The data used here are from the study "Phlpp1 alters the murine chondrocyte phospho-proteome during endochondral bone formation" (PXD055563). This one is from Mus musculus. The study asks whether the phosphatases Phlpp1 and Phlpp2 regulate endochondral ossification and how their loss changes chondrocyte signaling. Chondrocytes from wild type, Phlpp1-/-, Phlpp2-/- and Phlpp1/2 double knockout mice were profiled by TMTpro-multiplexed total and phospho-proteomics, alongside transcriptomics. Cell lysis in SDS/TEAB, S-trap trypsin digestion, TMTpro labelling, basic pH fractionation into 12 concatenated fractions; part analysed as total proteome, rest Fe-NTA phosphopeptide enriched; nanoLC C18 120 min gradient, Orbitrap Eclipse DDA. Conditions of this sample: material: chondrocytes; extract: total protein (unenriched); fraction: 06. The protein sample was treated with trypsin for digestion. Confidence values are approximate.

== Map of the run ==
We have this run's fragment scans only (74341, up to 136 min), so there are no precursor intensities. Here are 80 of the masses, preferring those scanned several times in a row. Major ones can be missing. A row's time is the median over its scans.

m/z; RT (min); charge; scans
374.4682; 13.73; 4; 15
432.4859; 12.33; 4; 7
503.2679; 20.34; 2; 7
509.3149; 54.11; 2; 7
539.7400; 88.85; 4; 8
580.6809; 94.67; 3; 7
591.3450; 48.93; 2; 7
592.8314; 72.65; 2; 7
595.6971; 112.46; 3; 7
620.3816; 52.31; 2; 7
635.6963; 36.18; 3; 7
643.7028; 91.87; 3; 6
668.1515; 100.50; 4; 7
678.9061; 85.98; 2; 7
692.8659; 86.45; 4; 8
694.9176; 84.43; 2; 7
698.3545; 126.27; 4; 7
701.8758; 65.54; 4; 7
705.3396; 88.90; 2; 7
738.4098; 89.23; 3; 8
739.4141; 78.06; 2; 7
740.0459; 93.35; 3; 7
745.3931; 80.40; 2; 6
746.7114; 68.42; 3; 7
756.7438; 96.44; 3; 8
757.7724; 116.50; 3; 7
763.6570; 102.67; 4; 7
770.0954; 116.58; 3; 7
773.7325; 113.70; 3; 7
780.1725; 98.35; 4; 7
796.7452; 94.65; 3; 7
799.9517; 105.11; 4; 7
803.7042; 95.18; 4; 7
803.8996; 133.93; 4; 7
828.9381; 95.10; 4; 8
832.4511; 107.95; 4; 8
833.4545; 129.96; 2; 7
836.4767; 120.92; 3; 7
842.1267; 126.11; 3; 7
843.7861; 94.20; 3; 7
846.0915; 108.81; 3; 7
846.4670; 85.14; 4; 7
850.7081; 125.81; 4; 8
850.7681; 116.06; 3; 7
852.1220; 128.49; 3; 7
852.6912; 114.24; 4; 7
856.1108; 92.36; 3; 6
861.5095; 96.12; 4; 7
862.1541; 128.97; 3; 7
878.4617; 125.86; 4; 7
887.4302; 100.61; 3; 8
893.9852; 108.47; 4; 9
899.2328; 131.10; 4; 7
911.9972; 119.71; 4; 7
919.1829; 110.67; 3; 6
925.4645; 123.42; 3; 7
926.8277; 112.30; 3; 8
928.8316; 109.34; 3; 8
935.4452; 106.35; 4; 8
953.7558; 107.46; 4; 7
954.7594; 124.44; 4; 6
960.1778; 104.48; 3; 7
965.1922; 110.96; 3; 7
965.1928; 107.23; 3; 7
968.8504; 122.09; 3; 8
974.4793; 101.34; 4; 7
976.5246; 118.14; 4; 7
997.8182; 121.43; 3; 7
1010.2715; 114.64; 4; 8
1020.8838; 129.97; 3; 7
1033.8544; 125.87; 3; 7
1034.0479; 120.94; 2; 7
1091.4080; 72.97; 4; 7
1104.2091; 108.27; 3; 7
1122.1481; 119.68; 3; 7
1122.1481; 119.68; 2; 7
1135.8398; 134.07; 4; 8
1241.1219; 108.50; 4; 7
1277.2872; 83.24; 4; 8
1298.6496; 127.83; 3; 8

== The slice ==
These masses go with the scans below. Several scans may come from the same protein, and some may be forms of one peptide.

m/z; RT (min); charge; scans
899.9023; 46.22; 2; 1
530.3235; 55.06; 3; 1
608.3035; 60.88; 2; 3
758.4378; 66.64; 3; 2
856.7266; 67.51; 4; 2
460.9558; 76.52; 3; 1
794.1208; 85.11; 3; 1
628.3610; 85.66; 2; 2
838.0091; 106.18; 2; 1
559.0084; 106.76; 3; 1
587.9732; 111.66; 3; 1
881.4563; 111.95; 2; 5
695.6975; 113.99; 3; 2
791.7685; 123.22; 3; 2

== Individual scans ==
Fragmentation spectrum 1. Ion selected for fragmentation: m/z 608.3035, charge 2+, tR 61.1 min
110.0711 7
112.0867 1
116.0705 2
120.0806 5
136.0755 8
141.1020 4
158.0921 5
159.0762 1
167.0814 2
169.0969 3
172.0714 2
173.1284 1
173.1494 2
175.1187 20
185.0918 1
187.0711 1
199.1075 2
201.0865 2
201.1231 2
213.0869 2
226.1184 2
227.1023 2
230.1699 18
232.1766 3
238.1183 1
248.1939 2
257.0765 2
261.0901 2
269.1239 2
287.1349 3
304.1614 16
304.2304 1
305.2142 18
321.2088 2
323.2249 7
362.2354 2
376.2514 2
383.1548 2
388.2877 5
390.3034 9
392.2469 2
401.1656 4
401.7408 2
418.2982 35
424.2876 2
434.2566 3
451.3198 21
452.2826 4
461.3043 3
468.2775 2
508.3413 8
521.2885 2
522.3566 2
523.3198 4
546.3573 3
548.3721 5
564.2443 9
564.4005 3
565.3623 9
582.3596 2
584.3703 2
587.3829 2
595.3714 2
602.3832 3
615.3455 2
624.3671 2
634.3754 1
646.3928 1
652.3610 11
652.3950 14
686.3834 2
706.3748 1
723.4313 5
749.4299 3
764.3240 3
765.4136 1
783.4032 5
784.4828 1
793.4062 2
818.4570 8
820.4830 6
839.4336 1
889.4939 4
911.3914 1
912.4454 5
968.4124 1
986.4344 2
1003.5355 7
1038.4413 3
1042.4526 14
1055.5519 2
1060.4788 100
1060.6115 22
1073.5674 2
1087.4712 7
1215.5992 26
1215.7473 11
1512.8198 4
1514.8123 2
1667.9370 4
Sequence: [TMTpro]-FAEMEER
Confidence in the match: 0.99
Could also be: none found
Fragment annotation:
- y1, 175.1187
- y2, 304.1614
- y4, 564.2443
- y6, 764.3240
- b1, 452.2826
- b2, 523.3198
- b3, 652.3610
- b4, 783.4032
- b5, 912.4454
- y1-NH3, 158.0921
- y2-NH3, 287.1349
- a1, 424.2876
- a3, 624.3671
- p, 1215.5992
- Imm-R-NH3, 112.0867
- Imm-F, 120.0806
- whole tag, 305.2142

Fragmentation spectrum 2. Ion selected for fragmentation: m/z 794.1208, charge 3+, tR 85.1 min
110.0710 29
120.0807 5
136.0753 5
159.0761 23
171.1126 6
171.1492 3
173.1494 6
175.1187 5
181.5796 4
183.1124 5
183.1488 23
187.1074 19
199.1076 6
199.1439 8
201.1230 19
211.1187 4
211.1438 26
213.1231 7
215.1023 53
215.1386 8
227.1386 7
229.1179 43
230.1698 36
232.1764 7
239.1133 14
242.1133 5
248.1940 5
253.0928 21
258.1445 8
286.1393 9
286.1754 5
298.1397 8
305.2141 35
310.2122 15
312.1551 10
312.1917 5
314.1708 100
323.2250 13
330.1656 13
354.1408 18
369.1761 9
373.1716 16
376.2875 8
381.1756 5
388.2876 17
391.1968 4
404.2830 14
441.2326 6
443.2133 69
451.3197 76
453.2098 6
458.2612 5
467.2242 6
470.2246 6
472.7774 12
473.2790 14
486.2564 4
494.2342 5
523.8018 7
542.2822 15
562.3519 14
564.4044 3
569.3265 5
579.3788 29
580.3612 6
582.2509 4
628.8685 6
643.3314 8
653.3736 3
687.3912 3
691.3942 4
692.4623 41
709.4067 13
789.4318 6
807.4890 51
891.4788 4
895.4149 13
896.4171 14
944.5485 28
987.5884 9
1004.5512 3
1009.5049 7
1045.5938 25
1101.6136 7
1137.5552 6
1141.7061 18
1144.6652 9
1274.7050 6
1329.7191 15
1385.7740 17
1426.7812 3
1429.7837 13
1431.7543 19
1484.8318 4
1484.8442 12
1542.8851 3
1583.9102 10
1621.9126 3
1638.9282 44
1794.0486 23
Sequence: SAVDLTPIVVEDK[TMTpro]EEK[TMTpro]
Confidence in the match: 0.99
Could also be: none found
Fragment annotation:
- y1, 451.3197
- y2, 580.3612
- y3, 709.4067
- y4, 1141.7061
- y5^2, 628.8685
- y6, 1385.7740
- y7, 1484.8442
- y8, 1583.9102
- y10, 1794.0486
- b2, 159.0761
- b3, 258.1445
- b4, 373.1716
- b5, 486.2564
- y2-H2O, 562.3519
- y3-H2O, 691.3942
- a5, 458.2612
- whole tag, 305.2141

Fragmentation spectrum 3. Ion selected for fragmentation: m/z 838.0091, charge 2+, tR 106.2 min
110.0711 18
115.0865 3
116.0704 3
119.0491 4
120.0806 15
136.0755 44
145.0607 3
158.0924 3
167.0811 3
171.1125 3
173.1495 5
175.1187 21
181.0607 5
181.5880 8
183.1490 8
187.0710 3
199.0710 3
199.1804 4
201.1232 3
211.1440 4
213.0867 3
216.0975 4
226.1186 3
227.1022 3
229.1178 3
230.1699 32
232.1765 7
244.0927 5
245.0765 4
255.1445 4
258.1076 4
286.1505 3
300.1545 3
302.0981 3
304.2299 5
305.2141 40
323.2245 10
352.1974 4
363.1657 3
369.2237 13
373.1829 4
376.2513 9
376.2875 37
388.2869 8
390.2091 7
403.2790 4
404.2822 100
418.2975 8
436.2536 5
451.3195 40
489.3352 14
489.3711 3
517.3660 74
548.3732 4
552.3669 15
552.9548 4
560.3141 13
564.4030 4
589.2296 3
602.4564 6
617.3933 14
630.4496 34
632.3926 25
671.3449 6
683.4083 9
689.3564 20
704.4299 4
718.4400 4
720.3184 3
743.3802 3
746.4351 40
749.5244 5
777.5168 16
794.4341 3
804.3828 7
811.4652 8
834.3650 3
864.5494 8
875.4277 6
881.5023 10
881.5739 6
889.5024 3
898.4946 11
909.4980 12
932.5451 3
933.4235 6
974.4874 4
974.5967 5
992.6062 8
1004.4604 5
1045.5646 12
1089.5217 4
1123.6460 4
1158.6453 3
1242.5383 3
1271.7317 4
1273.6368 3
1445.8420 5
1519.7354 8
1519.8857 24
Sequence: [TMTpro]-VLIFSQMTK[TMTpro]
Confidence in the match: 0.99
Could also be: none found
Fragment annotation:
- y1, 451.3195
- y2, 552.3669
- y3, 683.4083
- y4, 811.4652
- y5, 898.4946
- y6, 1045.5646
- y7, 1158.6453
- y8, 1271.7317
- b1, 404.2822
- b2, 517.3660
- b3, 630.4496
- b4, 777.5168
- b5, 864.5494
- b6, 992.6062
- b7, 1123.6460
- y4-NH3, 794.4341
- b6-H2O, 974.5967
- a1, 376.2875
- a2, 489.3711
- a3, 602.4564
- a4, 749.5244
- int. SQ, 216.0975
- int. FSQ, 363.1657
- Imm-F, 120.0806
- whole tag, 305.2141

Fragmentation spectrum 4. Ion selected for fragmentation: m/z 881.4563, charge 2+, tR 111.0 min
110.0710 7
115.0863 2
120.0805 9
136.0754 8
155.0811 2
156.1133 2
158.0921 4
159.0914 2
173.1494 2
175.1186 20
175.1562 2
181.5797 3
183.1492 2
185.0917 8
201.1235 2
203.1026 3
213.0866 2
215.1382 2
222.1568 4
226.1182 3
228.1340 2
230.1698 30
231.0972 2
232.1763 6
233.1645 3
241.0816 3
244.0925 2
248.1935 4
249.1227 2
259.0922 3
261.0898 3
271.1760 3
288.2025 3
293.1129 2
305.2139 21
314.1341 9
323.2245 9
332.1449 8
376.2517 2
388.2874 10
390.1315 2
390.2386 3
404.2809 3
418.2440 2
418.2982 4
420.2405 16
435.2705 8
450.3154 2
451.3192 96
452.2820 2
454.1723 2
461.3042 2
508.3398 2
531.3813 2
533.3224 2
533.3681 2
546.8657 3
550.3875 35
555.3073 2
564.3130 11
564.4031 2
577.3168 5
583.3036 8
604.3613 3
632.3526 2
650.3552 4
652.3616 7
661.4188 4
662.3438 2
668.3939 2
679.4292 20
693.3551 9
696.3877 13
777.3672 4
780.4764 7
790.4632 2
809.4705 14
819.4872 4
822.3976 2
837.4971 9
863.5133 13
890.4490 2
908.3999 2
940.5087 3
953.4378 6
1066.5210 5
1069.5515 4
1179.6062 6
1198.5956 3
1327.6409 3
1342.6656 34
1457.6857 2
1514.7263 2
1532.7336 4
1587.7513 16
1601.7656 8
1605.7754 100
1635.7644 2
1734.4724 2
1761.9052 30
Sequence: [TMTpro]-DYLLMEEEFIR
Confidence in the match: 0.99
Could also be: none found
Fragment annotation:
- y1, 175.1186
- y2, 288.2025
- y3, 435.2705
- y4, 564.3130
- y5, 693.3551
- y6, 822.3976
- y7, 953.4378
- y8, 1066.5210
- y9, 1179.6062
- y10, 1342.6656
- b1, 420.2405
- b2, 583.3036
- b3, 696.3877
- b4, 809.4705
- b5, 940.5087
- b6, 1069.5515
- b7, 1198.5956
- b8, 1327.6409
- y1-NH3, 158.0921
- y2-NH3, 271.1760
- y3-NH3, 418.2440
- a2, 555.3073
- a3, 668.3939
- p, 1761.9052
- int. MEE, 390.1315
- int. YLL, 390.2386
- Imm-F, 120.0805
- Imm-Y, 136.0754
- whole tag, 305.2139

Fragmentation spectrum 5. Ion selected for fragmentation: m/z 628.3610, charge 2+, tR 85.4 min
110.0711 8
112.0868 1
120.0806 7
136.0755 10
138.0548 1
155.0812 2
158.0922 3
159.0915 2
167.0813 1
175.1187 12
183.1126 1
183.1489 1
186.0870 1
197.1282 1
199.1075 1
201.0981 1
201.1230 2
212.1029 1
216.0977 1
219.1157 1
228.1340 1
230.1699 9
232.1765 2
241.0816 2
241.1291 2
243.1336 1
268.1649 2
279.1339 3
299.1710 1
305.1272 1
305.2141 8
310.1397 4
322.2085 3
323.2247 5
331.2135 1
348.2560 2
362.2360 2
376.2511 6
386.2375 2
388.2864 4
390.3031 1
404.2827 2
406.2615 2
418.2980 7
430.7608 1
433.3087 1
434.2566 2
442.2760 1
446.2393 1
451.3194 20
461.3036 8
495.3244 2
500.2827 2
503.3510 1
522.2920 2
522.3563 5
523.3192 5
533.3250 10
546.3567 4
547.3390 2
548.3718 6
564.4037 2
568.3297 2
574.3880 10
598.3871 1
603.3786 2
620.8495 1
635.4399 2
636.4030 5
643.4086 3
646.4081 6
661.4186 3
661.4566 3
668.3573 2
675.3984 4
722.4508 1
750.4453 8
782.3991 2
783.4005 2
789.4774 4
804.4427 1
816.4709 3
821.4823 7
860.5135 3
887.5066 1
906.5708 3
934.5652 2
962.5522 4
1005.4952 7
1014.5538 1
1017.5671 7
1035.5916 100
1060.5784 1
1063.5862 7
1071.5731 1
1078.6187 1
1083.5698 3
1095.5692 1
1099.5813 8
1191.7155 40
Sequence: [TMTpro]-AFLNAIM[Oxidation]R
Confidence in the match: 0.90
Could also be: none found
Fragment annotation:
- y1, 175.1187
- b1, 376.2511
- b2, 523.3192
- b3, 636.4030
- b4, 750.4453
- b5, 821.4823
- b6, 934.5652
- y1-NH3, 158.0922
- y2-NH3, 305.1272
- y4-CH4SO, 442.2760
- y7-CH4SO, 816.4709
- b7-H2O, 1063.5862
- a1, 348.2560
- a2, 495.3244
- a4, 722.4508
- a6, 906.5708
- Imm-R-NH3, 112.0868
- Imm-F, 120.0806
- whole tag, 305.2141

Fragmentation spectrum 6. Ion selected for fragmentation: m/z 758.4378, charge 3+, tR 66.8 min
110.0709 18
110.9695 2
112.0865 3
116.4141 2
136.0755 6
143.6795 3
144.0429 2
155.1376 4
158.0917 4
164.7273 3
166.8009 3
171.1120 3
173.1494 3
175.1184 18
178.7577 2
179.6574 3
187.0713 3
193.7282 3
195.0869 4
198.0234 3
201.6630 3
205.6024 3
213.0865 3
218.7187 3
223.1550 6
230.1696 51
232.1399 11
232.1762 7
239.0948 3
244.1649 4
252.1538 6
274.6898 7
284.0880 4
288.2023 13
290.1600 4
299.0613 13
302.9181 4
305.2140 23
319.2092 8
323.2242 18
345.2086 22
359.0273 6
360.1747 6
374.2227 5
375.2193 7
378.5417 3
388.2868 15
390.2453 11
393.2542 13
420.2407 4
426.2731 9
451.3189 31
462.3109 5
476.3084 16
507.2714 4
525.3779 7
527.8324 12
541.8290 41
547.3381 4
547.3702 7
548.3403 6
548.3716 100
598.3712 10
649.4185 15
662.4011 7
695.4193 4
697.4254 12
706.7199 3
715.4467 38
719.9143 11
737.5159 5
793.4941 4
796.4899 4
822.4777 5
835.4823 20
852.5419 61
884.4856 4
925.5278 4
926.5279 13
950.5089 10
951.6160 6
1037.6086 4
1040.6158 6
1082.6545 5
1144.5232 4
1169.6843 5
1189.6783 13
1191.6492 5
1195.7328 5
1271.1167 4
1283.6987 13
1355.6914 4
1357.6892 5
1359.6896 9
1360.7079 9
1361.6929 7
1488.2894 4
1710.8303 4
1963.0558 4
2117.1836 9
Sequence: [TMTpro]-K[TMTpro]DVMLQN[Deamidated]GETPK[TMTpro]
Confidence in the match: 0.99
Could also be: none found
Fragment annotation:
- y1, 451.3189
- y2, 548.3716
- y2^2, 274.6898
- y3, 649.4185
- y5, 835.4823
- y6, 950.5089
- y8, 1191.6492
- b1, 737.5159
- b2, 852.5419
- b3, 951.6160
- b3^2, 476.3084
- b4, 1082.6545
- b4^2, 541.8290
- b5, 1195.7328
- b5^2, 598.3712
- b6^2, 662.4011
- b7^2, 719.9143
- whole tag, 305.2140

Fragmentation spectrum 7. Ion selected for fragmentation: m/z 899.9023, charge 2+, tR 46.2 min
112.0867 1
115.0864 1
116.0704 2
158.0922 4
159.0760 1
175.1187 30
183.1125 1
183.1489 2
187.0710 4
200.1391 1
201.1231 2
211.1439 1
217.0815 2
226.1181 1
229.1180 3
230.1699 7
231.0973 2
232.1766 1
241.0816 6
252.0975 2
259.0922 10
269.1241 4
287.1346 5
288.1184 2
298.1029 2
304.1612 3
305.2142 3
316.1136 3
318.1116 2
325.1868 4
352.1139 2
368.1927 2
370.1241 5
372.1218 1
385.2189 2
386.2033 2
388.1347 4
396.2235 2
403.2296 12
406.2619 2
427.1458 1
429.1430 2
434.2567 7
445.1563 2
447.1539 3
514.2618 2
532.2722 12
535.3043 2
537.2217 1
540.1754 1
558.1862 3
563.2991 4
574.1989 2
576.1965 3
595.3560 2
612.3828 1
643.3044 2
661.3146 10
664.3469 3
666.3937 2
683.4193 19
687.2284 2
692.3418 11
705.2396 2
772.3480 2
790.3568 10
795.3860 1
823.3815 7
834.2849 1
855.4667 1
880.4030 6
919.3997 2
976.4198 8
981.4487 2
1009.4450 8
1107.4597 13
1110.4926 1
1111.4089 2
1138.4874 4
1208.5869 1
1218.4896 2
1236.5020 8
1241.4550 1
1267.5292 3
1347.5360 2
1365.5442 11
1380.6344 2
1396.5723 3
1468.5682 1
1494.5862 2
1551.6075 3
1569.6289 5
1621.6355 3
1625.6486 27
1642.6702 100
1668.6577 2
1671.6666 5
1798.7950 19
Sequence: [TMTpro]-EEEMGEEEEVER
Confidence in the match: 0.99
Could also be: none found
Fragment annotation:
- y1, 175.1187
- y2, 304.1612
- y3, 403.2296
- y4, 532.2722
- y5, 661.3146
- y6, 790.3568
- y7, 919.3997
- y8, 976.4198
- y9, 1107.4597
- y10, 1236.5020
- y11, 1365.5442
- b1, 434.2567
- b2, 563.2991
- b3, 692.3418
- b4, 823.3815
- b5, 880.4030
- b6, 1009.4450
- b7, 1138.4874
- b8, 1267.5292
- b9, 1396.5723
- y1-NH3, 158.0922
- y2-NH3, 287.1346
- y3-H2O, 385.2189
- y3-NH3, 386.2033
- y4-H2O, 514.2618
- y5-H2O, 643.3044
- y6-H2O, 772.3480
- y10-H2O, 1218.4896
- y11-H2O, 1347.5360
- a1, 406.2619
- a2, 535.3043
- a3, 664.3469
- a4, 795.3860
- a6, 981.4487
- a7, 1110.4926
- p, 1798.7950
- int. GEE-H2O, 298.1029
- int. GEE, 316.1136
- int. EMG, 318.1116
- int. EEE-H2O, 370.1241
- int. EEE, 388.1347
- int. GEEE, 445.1563
- int. EEMG, 447.1539
- Imm-R-NH3, 112.0867
- whole tag, 305.2142

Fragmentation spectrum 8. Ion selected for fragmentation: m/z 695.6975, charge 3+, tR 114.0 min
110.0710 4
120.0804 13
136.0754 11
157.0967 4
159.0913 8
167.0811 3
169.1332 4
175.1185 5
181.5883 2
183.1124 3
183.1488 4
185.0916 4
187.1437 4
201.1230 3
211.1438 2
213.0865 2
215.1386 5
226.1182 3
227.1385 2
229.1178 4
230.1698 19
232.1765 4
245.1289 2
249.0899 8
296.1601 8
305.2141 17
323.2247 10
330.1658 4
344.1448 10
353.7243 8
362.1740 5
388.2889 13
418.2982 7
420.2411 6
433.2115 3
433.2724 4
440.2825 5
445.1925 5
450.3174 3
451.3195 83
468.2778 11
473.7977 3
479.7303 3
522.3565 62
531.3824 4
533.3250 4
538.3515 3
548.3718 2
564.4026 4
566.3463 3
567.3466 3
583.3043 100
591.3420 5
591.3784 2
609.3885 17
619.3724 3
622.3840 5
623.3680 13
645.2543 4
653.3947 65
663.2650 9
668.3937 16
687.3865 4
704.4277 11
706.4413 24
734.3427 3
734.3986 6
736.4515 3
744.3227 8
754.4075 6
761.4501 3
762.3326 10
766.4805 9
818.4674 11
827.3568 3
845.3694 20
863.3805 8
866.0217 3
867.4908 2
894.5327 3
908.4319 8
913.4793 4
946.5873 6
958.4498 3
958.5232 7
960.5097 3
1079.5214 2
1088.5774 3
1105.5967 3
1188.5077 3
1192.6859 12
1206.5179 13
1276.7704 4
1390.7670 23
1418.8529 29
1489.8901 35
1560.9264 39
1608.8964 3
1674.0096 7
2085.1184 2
Sequence: M[Oxidation]TLADDVTLDDLIMAK[TMTpro]
Confidence in the match: 0.99
Could also be: none found
Fragment annotation:
- y1, 451.3195
- y2, 522.3565
- y3, 653.3947
- y4, 766.4805
- y5^2, 440.2825
- b2, 249.0899
- b3, 362.1740
- b4, 433.2115
- b6, 663.2650
- b7, 762.3326
- b8, 863.3805
- b11, 1206.5179
- y15-H2O^2, 960.5097
- b2-CH4SO, 185.0916
- b6-H2O, 645.2543
- b7-H2O, 744.3227
- b8-H2O, 845.3694
- b9-H2O, 958.4498
- b11-H2O, 1188.5077
- a7, 734.3427
- int. TLD, 330.1658
- int. LDD, 344.1448
- int. TLDD, 445.1925
- whole tag, 305.2141

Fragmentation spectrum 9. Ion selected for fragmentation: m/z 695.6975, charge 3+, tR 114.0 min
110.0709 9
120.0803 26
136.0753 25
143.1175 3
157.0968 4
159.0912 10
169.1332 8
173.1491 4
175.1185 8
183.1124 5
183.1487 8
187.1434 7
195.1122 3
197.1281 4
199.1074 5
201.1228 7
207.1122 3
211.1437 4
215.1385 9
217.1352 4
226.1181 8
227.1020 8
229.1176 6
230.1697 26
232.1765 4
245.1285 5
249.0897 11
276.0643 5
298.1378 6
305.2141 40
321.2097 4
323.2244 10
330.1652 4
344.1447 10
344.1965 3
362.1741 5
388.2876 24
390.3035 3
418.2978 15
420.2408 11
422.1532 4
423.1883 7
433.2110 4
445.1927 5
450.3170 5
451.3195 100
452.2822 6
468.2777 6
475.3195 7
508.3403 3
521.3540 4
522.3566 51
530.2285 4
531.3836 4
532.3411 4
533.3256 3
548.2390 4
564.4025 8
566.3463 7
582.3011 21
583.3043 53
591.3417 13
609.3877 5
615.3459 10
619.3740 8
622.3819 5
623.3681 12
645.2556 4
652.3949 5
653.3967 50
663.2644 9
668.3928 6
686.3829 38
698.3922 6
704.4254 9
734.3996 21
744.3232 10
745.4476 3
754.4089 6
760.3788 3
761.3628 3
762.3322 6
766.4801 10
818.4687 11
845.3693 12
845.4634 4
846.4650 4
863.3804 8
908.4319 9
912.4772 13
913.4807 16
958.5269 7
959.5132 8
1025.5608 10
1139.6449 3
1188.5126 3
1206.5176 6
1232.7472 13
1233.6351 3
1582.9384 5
Same precursor as scan 8 and at about the same time. Shared peaks include scan 8's b6, b7, b8, b11, y1, y2, y3 and y4.
Sequence: M[Oxidation]TLADDVTLDDLIMAK[TMTpro]
Confidence in the match: 0.99
Could also be: none found
Fragment annotation:
- y1, 451.3195
- y2, 522.3566
- y3, 653.3967
- y4, 766.4801
- b2, 249.0897
- b3, 362.1741
- b4, 433.2110
- b5, 548.2390
- b6, 663.2644
- b7, 762.3322
- b8, 863.3804
- b11, 1206.5176
- b5-H2O, 530.2285
- b6-H2O, 645.2556
- b7-H2O, 744.3232
- b8-H2O, 845.3693
- b11-H2O, 1188.5126
- int. TLD, 330.1652
- int. LDD, 344.1447
- int. TLDD, 445.1927
- whole tag, 305.2141

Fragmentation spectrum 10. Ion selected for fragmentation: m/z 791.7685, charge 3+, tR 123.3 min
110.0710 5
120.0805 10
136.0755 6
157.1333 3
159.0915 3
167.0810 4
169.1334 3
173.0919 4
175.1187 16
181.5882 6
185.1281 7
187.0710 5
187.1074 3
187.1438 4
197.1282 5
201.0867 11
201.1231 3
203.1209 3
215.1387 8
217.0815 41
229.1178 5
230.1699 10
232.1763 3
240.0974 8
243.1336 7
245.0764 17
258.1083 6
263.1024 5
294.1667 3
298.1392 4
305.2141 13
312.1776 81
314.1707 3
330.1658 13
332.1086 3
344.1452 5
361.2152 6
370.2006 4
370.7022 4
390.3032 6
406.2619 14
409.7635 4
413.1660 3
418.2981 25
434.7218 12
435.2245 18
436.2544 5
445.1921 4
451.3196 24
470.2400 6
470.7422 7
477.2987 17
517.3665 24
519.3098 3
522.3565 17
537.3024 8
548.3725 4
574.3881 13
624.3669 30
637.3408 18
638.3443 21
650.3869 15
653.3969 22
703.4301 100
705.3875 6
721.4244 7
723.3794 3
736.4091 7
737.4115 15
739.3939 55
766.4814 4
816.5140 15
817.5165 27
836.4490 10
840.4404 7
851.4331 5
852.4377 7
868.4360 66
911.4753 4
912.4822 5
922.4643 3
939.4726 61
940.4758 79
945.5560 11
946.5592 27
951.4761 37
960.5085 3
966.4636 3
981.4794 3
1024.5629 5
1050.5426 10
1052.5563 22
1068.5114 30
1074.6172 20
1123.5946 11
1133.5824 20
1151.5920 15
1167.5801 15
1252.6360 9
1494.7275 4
Against scan 8, the neutral mass is about 288.21 Da heavier. Recurring here: scan 8's y1, y2, y3 and y4. Shifted by that mass: scan 8's b2 to 537.3024, b3 to 650.3869, b4 to 721.4244, b6 to 951.4761, b7 to 1050.5426.
Sequence: [TMTpro]-MTLADDVTLDDLIMAK[TMTpro]
Confidence in the match: 0.90
Could also be: none found
Fragment annotation:
- y1, 451.3196
- y2, 522.3565
- y3, 653.3969
- y4, 766.4814
- b1, 436.2544
- b2, 537.3024
- b3, 650.3869
- b4, 721.4244
- b5, 836.4490
- b6, 951.4761
- b7, 1050.5426
- b8, 1151.5920
- b11, 1494.7275
- b8-H2O, 1133.5824
- a8, 1123.5946
- whole tag, 305.2141
Probably co-isolated: [TMTpro]-IVGELEQMVSEDVPLDHR, 3+, precursor 790.75. Ions: y1 175.1187, y2 312.1776, b2 517.3665, b3 574.3881, y5 637.3408, b4 703.4301, y6 736.4091, b5 816.5140, y7 851.4331, b6 945.5560

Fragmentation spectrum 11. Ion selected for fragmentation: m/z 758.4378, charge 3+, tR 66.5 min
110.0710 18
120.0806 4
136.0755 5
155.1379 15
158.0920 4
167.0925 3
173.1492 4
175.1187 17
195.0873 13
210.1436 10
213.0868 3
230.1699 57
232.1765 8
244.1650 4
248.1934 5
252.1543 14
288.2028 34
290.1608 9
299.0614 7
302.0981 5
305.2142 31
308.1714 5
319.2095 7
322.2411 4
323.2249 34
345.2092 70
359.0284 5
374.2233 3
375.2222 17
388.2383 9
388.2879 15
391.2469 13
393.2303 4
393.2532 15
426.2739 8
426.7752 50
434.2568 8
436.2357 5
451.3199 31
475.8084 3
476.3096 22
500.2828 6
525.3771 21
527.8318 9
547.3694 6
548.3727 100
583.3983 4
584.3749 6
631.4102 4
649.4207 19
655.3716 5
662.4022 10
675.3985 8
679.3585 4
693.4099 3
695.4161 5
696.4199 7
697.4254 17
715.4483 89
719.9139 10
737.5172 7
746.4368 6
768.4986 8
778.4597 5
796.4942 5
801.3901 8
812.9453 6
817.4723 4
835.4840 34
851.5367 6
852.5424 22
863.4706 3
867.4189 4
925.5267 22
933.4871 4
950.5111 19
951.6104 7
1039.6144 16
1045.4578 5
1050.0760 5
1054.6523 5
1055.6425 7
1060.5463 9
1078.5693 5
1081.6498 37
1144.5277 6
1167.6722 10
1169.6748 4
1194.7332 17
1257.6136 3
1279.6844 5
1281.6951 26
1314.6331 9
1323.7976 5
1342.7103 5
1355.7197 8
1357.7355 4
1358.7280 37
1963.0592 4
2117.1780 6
The same precursor as scan 6 and at about the same time. The peaks in common include scan 6's b3^2, b6^2, b7^2, y1, y2, y3, y5 and y6.
Sequence: [TMTpro]-K[TMTpro]DVMLQN[Deamidated]GETPK[TMTpro]
Confidence in the match: 0.99
Could also be: none found
Fragment annotation:
- y1, 451.3199
- y2, 548.3727
- y3, 649.4207
- y4, 778.4597
- y5, 835.4840
- y6, 950.5111
- y7, 1078.5693
- b1, 737.5172
- b2, 852.5424
- b2^2, 426.7752
- b3, 951.6104
- b3^2, 476.3096
- b6, 1323.7976
- b6^2, 662.4022
- b7^2, 719.9139
- b9^2, 812.9453
- b10^2, 863.4706
- y3-H2O, 631.4102
- y5-H2O, 817.4723
- y6-NH3, 933.4871
- int. N[Deamidated]GE, 302.0981
- whole tag, 305.2142

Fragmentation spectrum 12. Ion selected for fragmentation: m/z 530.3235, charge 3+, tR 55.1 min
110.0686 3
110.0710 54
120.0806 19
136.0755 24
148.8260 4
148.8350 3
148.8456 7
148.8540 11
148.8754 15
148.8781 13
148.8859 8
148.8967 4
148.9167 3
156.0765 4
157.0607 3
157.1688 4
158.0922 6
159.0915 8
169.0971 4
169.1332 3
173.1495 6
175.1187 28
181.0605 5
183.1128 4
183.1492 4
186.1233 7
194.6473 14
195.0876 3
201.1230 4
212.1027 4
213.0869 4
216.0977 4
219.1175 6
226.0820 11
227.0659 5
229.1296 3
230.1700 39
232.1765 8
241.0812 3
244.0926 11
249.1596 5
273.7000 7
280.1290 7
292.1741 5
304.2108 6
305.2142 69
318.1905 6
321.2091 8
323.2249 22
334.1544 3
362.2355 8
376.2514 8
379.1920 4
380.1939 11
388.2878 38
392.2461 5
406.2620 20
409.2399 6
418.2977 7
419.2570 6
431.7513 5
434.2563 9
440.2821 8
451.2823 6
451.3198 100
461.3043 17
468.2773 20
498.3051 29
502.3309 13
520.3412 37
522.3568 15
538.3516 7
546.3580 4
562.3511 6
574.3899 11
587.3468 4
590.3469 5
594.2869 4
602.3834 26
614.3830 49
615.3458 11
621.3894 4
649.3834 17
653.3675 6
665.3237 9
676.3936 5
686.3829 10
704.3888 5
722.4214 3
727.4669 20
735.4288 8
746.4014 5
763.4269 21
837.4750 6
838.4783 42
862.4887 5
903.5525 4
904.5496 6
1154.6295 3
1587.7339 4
Sequence: SK[TMTpro]ENVLYK[TMTpro]
Confidence in the match: 0.99
Could also be: none found
Fragment annotation:
- y1, 451.3198
- y2, 614.3830
- y3, 727.4669
- b2, 520.3412
- b3, 649.3834
- b4, 763.4269
- b5, 862.4887
- b5^2, 431.7513
- b2-H2O, 502.3309
- b4-NH3, 746.4014
- a3, 621.3894
- a4, 735.4288
- int. K[TMTpro]EN, 676.3936
- Imm-Y, 136.0755
- whole tag, 305.2142

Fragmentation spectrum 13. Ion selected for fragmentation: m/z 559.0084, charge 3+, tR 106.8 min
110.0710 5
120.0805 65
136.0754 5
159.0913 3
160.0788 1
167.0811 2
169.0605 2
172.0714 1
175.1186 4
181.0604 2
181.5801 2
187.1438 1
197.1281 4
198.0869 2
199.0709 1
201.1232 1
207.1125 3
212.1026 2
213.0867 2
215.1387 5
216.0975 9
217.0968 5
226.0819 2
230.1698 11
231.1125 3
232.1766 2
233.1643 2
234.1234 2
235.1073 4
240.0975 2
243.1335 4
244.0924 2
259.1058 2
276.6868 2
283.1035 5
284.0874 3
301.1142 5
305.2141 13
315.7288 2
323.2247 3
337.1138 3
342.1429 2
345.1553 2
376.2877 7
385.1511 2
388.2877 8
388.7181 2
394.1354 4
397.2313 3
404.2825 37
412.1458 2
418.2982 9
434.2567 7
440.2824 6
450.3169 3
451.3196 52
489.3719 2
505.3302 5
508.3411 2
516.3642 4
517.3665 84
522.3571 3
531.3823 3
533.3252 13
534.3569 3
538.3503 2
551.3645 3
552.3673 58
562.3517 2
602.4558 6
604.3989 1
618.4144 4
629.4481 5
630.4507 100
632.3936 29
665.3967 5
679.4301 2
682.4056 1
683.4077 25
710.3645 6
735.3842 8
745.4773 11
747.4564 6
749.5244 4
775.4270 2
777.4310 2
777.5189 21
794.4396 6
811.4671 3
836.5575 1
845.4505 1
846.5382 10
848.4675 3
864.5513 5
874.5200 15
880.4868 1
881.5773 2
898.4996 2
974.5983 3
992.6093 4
Same neutral mass as scan 3, at another charge. Recurring here: that scan's b4, b5, b6, y1, y2, y3, y4 and y5.
Sequence: [TMTpro]-VLIFSQMTK[TMTpro]
Confidence in the match: 0.99
Could also be: none found
Fragment annotation:
- y1, 451.3196
- y2, 552.3673
- y2^2, 276.6868
- y3, 683.4077
- y4, 811.4671
- y5, 898.4996
- b1, 404.2825
- b2, 517.3665
- b3, 630.4507
- b4, 777.5189
- b5, 864.5513
- b6, 992.6093
- y2-H2O, 534.3569
- y3-H2O, 665.3967
- y4-NH3, 794.4396
- y4-H2O^2, 397.2313
- y5-H2O, 880.4868
- b5-H2O, 846.5382
- b6-H2O, 974.5983
- a1, 376.2877
- a2, 489.3719
- a3, 602.4558
- a4, 749.5244
- a5, 836.5575
- int. SQ-H2O, 198.0869
- int. FS-CO, 207.1125
- int. SQ, 216.0975
- int. FS-H2O, 217.0968
- int. FS, 235.1073
- Imm-F, 120.0805
- whole tag, 305.2141

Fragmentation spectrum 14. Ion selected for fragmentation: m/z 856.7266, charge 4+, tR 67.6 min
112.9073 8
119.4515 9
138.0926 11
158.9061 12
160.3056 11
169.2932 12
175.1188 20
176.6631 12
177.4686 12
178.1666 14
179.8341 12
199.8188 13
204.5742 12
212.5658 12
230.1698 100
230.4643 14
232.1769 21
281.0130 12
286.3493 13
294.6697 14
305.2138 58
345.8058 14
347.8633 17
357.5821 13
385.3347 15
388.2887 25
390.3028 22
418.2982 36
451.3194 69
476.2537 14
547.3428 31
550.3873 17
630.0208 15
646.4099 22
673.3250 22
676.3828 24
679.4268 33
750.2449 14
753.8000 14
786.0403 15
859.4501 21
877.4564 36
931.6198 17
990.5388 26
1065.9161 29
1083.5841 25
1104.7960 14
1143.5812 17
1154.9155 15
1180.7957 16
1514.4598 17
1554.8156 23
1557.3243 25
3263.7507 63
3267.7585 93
Sequence: [TMTpro]-IEENSLK[TMTpro]EEESTEGEK[TMTpro]EVK[TMTpro]
Confidence in the match: 0.90
Could also be: none found
Fragment annotation:
- y1, 451.3194
- y2, 550.3873
- y3, 679.4268
- b1, 418.2982
- b2, 547.3428
- b3, 676.3828
- b5, 877.4564
- b6, 990.5388
- b5-H2O, 859.4501
- a1, 390.3028
- whole tag, 305.2138

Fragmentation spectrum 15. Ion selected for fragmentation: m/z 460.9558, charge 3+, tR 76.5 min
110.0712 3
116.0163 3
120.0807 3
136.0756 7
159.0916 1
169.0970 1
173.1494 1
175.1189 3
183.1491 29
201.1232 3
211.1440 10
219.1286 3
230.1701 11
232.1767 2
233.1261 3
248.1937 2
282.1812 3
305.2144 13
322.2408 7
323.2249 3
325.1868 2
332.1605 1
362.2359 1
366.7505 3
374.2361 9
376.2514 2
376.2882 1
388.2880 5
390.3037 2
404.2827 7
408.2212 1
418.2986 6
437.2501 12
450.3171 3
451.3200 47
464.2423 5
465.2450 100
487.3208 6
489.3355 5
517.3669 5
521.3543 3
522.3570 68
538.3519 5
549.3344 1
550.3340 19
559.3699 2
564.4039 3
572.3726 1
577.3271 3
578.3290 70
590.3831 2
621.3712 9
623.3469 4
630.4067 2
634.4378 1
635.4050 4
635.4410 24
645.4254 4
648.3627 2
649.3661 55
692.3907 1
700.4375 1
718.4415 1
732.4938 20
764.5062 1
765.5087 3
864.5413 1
Sequence: [TMTpro]-LAC[Carbamidomethyl]APIK[TMTpro]
Confidence in the match: 0.75
Could also be: [TMTpro]-LAC[Carbamidomethyl]PAIK[TMTpro] (0.20)
These differ by one swap of neighbours.
Fragment annotation for the first candidate:
- y1, 451.3200
- y2, 564.4039
- y4, 732.4938
- y4^2, 366.7505
- b1, 418.2986
- b2, 489.3355
- b3, 649.3661
- a1, 390.3037
- a3, 621.3712
- int. API, 282.1812
- whole tag, 305.2144

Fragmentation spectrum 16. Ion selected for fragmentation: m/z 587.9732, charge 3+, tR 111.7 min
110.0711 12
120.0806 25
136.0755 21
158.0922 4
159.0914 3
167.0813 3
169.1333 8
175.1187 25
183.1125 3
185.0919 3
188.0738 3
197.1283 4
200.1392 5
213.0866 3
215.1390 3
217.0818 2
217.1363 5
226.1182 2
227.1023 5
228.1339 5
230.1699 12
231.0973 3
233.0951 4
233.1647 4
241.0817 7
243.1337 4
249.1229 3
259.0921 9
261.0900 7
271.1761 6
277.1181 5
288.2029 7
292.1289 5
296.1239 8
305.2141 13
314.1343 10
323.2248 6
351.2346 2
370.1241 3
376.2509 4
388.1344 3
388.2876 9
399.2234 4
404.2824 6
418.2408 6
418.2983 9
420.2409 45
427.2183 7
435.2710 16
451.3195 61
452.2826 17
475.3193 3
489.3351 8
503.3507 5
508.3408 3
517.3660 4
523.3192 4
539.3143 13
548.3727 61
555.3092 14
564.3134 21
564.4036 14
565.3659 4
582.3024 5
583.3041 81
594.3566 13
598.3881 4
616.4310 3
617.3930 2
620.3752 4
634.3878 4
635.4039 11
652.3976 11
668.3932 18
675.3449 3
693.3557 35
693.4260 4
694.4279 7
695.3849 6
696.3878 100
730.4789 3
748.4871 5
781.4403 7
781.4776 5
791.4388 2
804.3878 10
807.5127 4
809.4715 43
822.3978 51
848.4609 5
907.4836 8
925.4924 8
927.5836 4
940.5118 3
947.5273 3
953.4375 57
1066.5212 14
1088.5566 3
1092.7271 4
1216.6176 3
The same neutral mass as scan 4, in a different charge state. Shared peaks include that scan's y1, y2, y3, y4, y5, y6, y7 and y8.
Sequence: [TMTpro]-DYLLMEEEFIR
Confidence in the match: 0.99
Could also be: none found
Fragment annotation:
- y1, 175.1187
- y2, 288.2029
- y3, 435.2710
- y4, 564.3134
- y5, 693.3557
- y6, 822.3978
- y7, 953.4375
- y8, 1066.5212
- b1, 420.2409
- b2, 583.3041
- b3, 696.3878
- b4, 809.4715
- b5, 940.5118
- y1-NH3, 158.0922
- y2-NH3, 271.1761
- y3-NH3, 418.2408
- y5-H2O, 675.3449
- y6-H2O, 804.3878
- a2, 555.3092
- a3, 668.3932
- a4, 781.4776
- p-NH3^3, 582.3024
- int. EE-CO, 231.0973
- int. ME-CO, 233.0951
- int. EE-H2O, 241.0817
- int. EF-CO, 249.1229
- int. EE, 259.0921
- int. ME, 261.0900
- int. EF, 277.1181
- int. EEE-H2O, 370.1241
- int. EEE, 388.1344
- Imm-F, 120.0806
- Imm-Y, 136.0755
- whole tag, 305.2141

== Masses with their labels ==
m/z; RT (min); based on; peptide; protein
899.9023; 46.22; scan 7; [TMTpro]-EEEMGEEEEVER; Chd4
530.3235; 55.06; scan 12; SK[TMTpro]ENVLYK[TMTpro]; Psmc1
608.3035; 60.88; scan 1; [TMTpro]-FAEMEER; Chd4
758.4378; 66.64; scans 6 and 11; [TMTpro]-K[TMTpro]DVMLQN[Deamidated]GETPK[TMTpro]; Chd4
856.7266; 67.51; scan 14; [TMTpro]-IEENSLK[TMTpro]EEESTEGEK[TMTpro]EVK[TMTpro]; Chd4
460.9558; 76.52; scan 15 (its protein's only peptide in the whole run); [TMTpro]-LAC[Carbamidomethyl]APIK[TMTpro] (uncertain); Or52e4, if the peptide is right (rests on one peptide)
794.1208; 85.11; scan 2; SAVDLTPIVVEDK[TMTpro]EEK[TMTpro]; Chd4
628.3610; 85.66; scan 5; [TMTpro]-AFLNAIM[Oxidation]R; Chd4 (or a close relative)
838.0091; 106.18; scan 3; [TMTpro]-VLIFSQMTK[TMTpro]; Chd4 (or a close relative)
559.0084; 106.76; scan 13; [TMTpro]-VLIFSQMTK[TMTpro]; Chd4 (or a close relative)
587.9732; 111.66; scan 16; [TMTpro]-DYLLMEEEFIR; Psmc1
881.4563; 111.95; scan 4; [TMTpro]-DYLLMEEEFIR; Psmc1
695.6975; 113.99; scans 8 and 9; M[Oxidation]TLADDVTLDDLIMAK[TMTpro]; Psmc1
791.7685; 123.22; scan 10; [TMTpro]-MTLADDVTLDDLIMAK[TMTpro]; Psmc1

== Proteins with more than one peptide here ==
- Scans 1, 2, 3, 5, 6, 7, 11, 13 and 14: 7 peptides of Chromodomain-helicase-DNA-binding protein 4 (Chd4, Q6PDQ2). These scans cover residues 598-604, 1062-1070, 1282-1293, 1416-1423, 1559-1577, 1651-1666 and 1673-1684 of its 1915 residues. 2 of the peptides could also come from a close relative.
- Scans 4, 8, 9, 10, 12 and 16: 3 peptides of 26S proteasome regulatory subunit 4 (Psmc1, P62192). These scans cover residues 70-80, 372-387 and 422-429 of its 440 residues.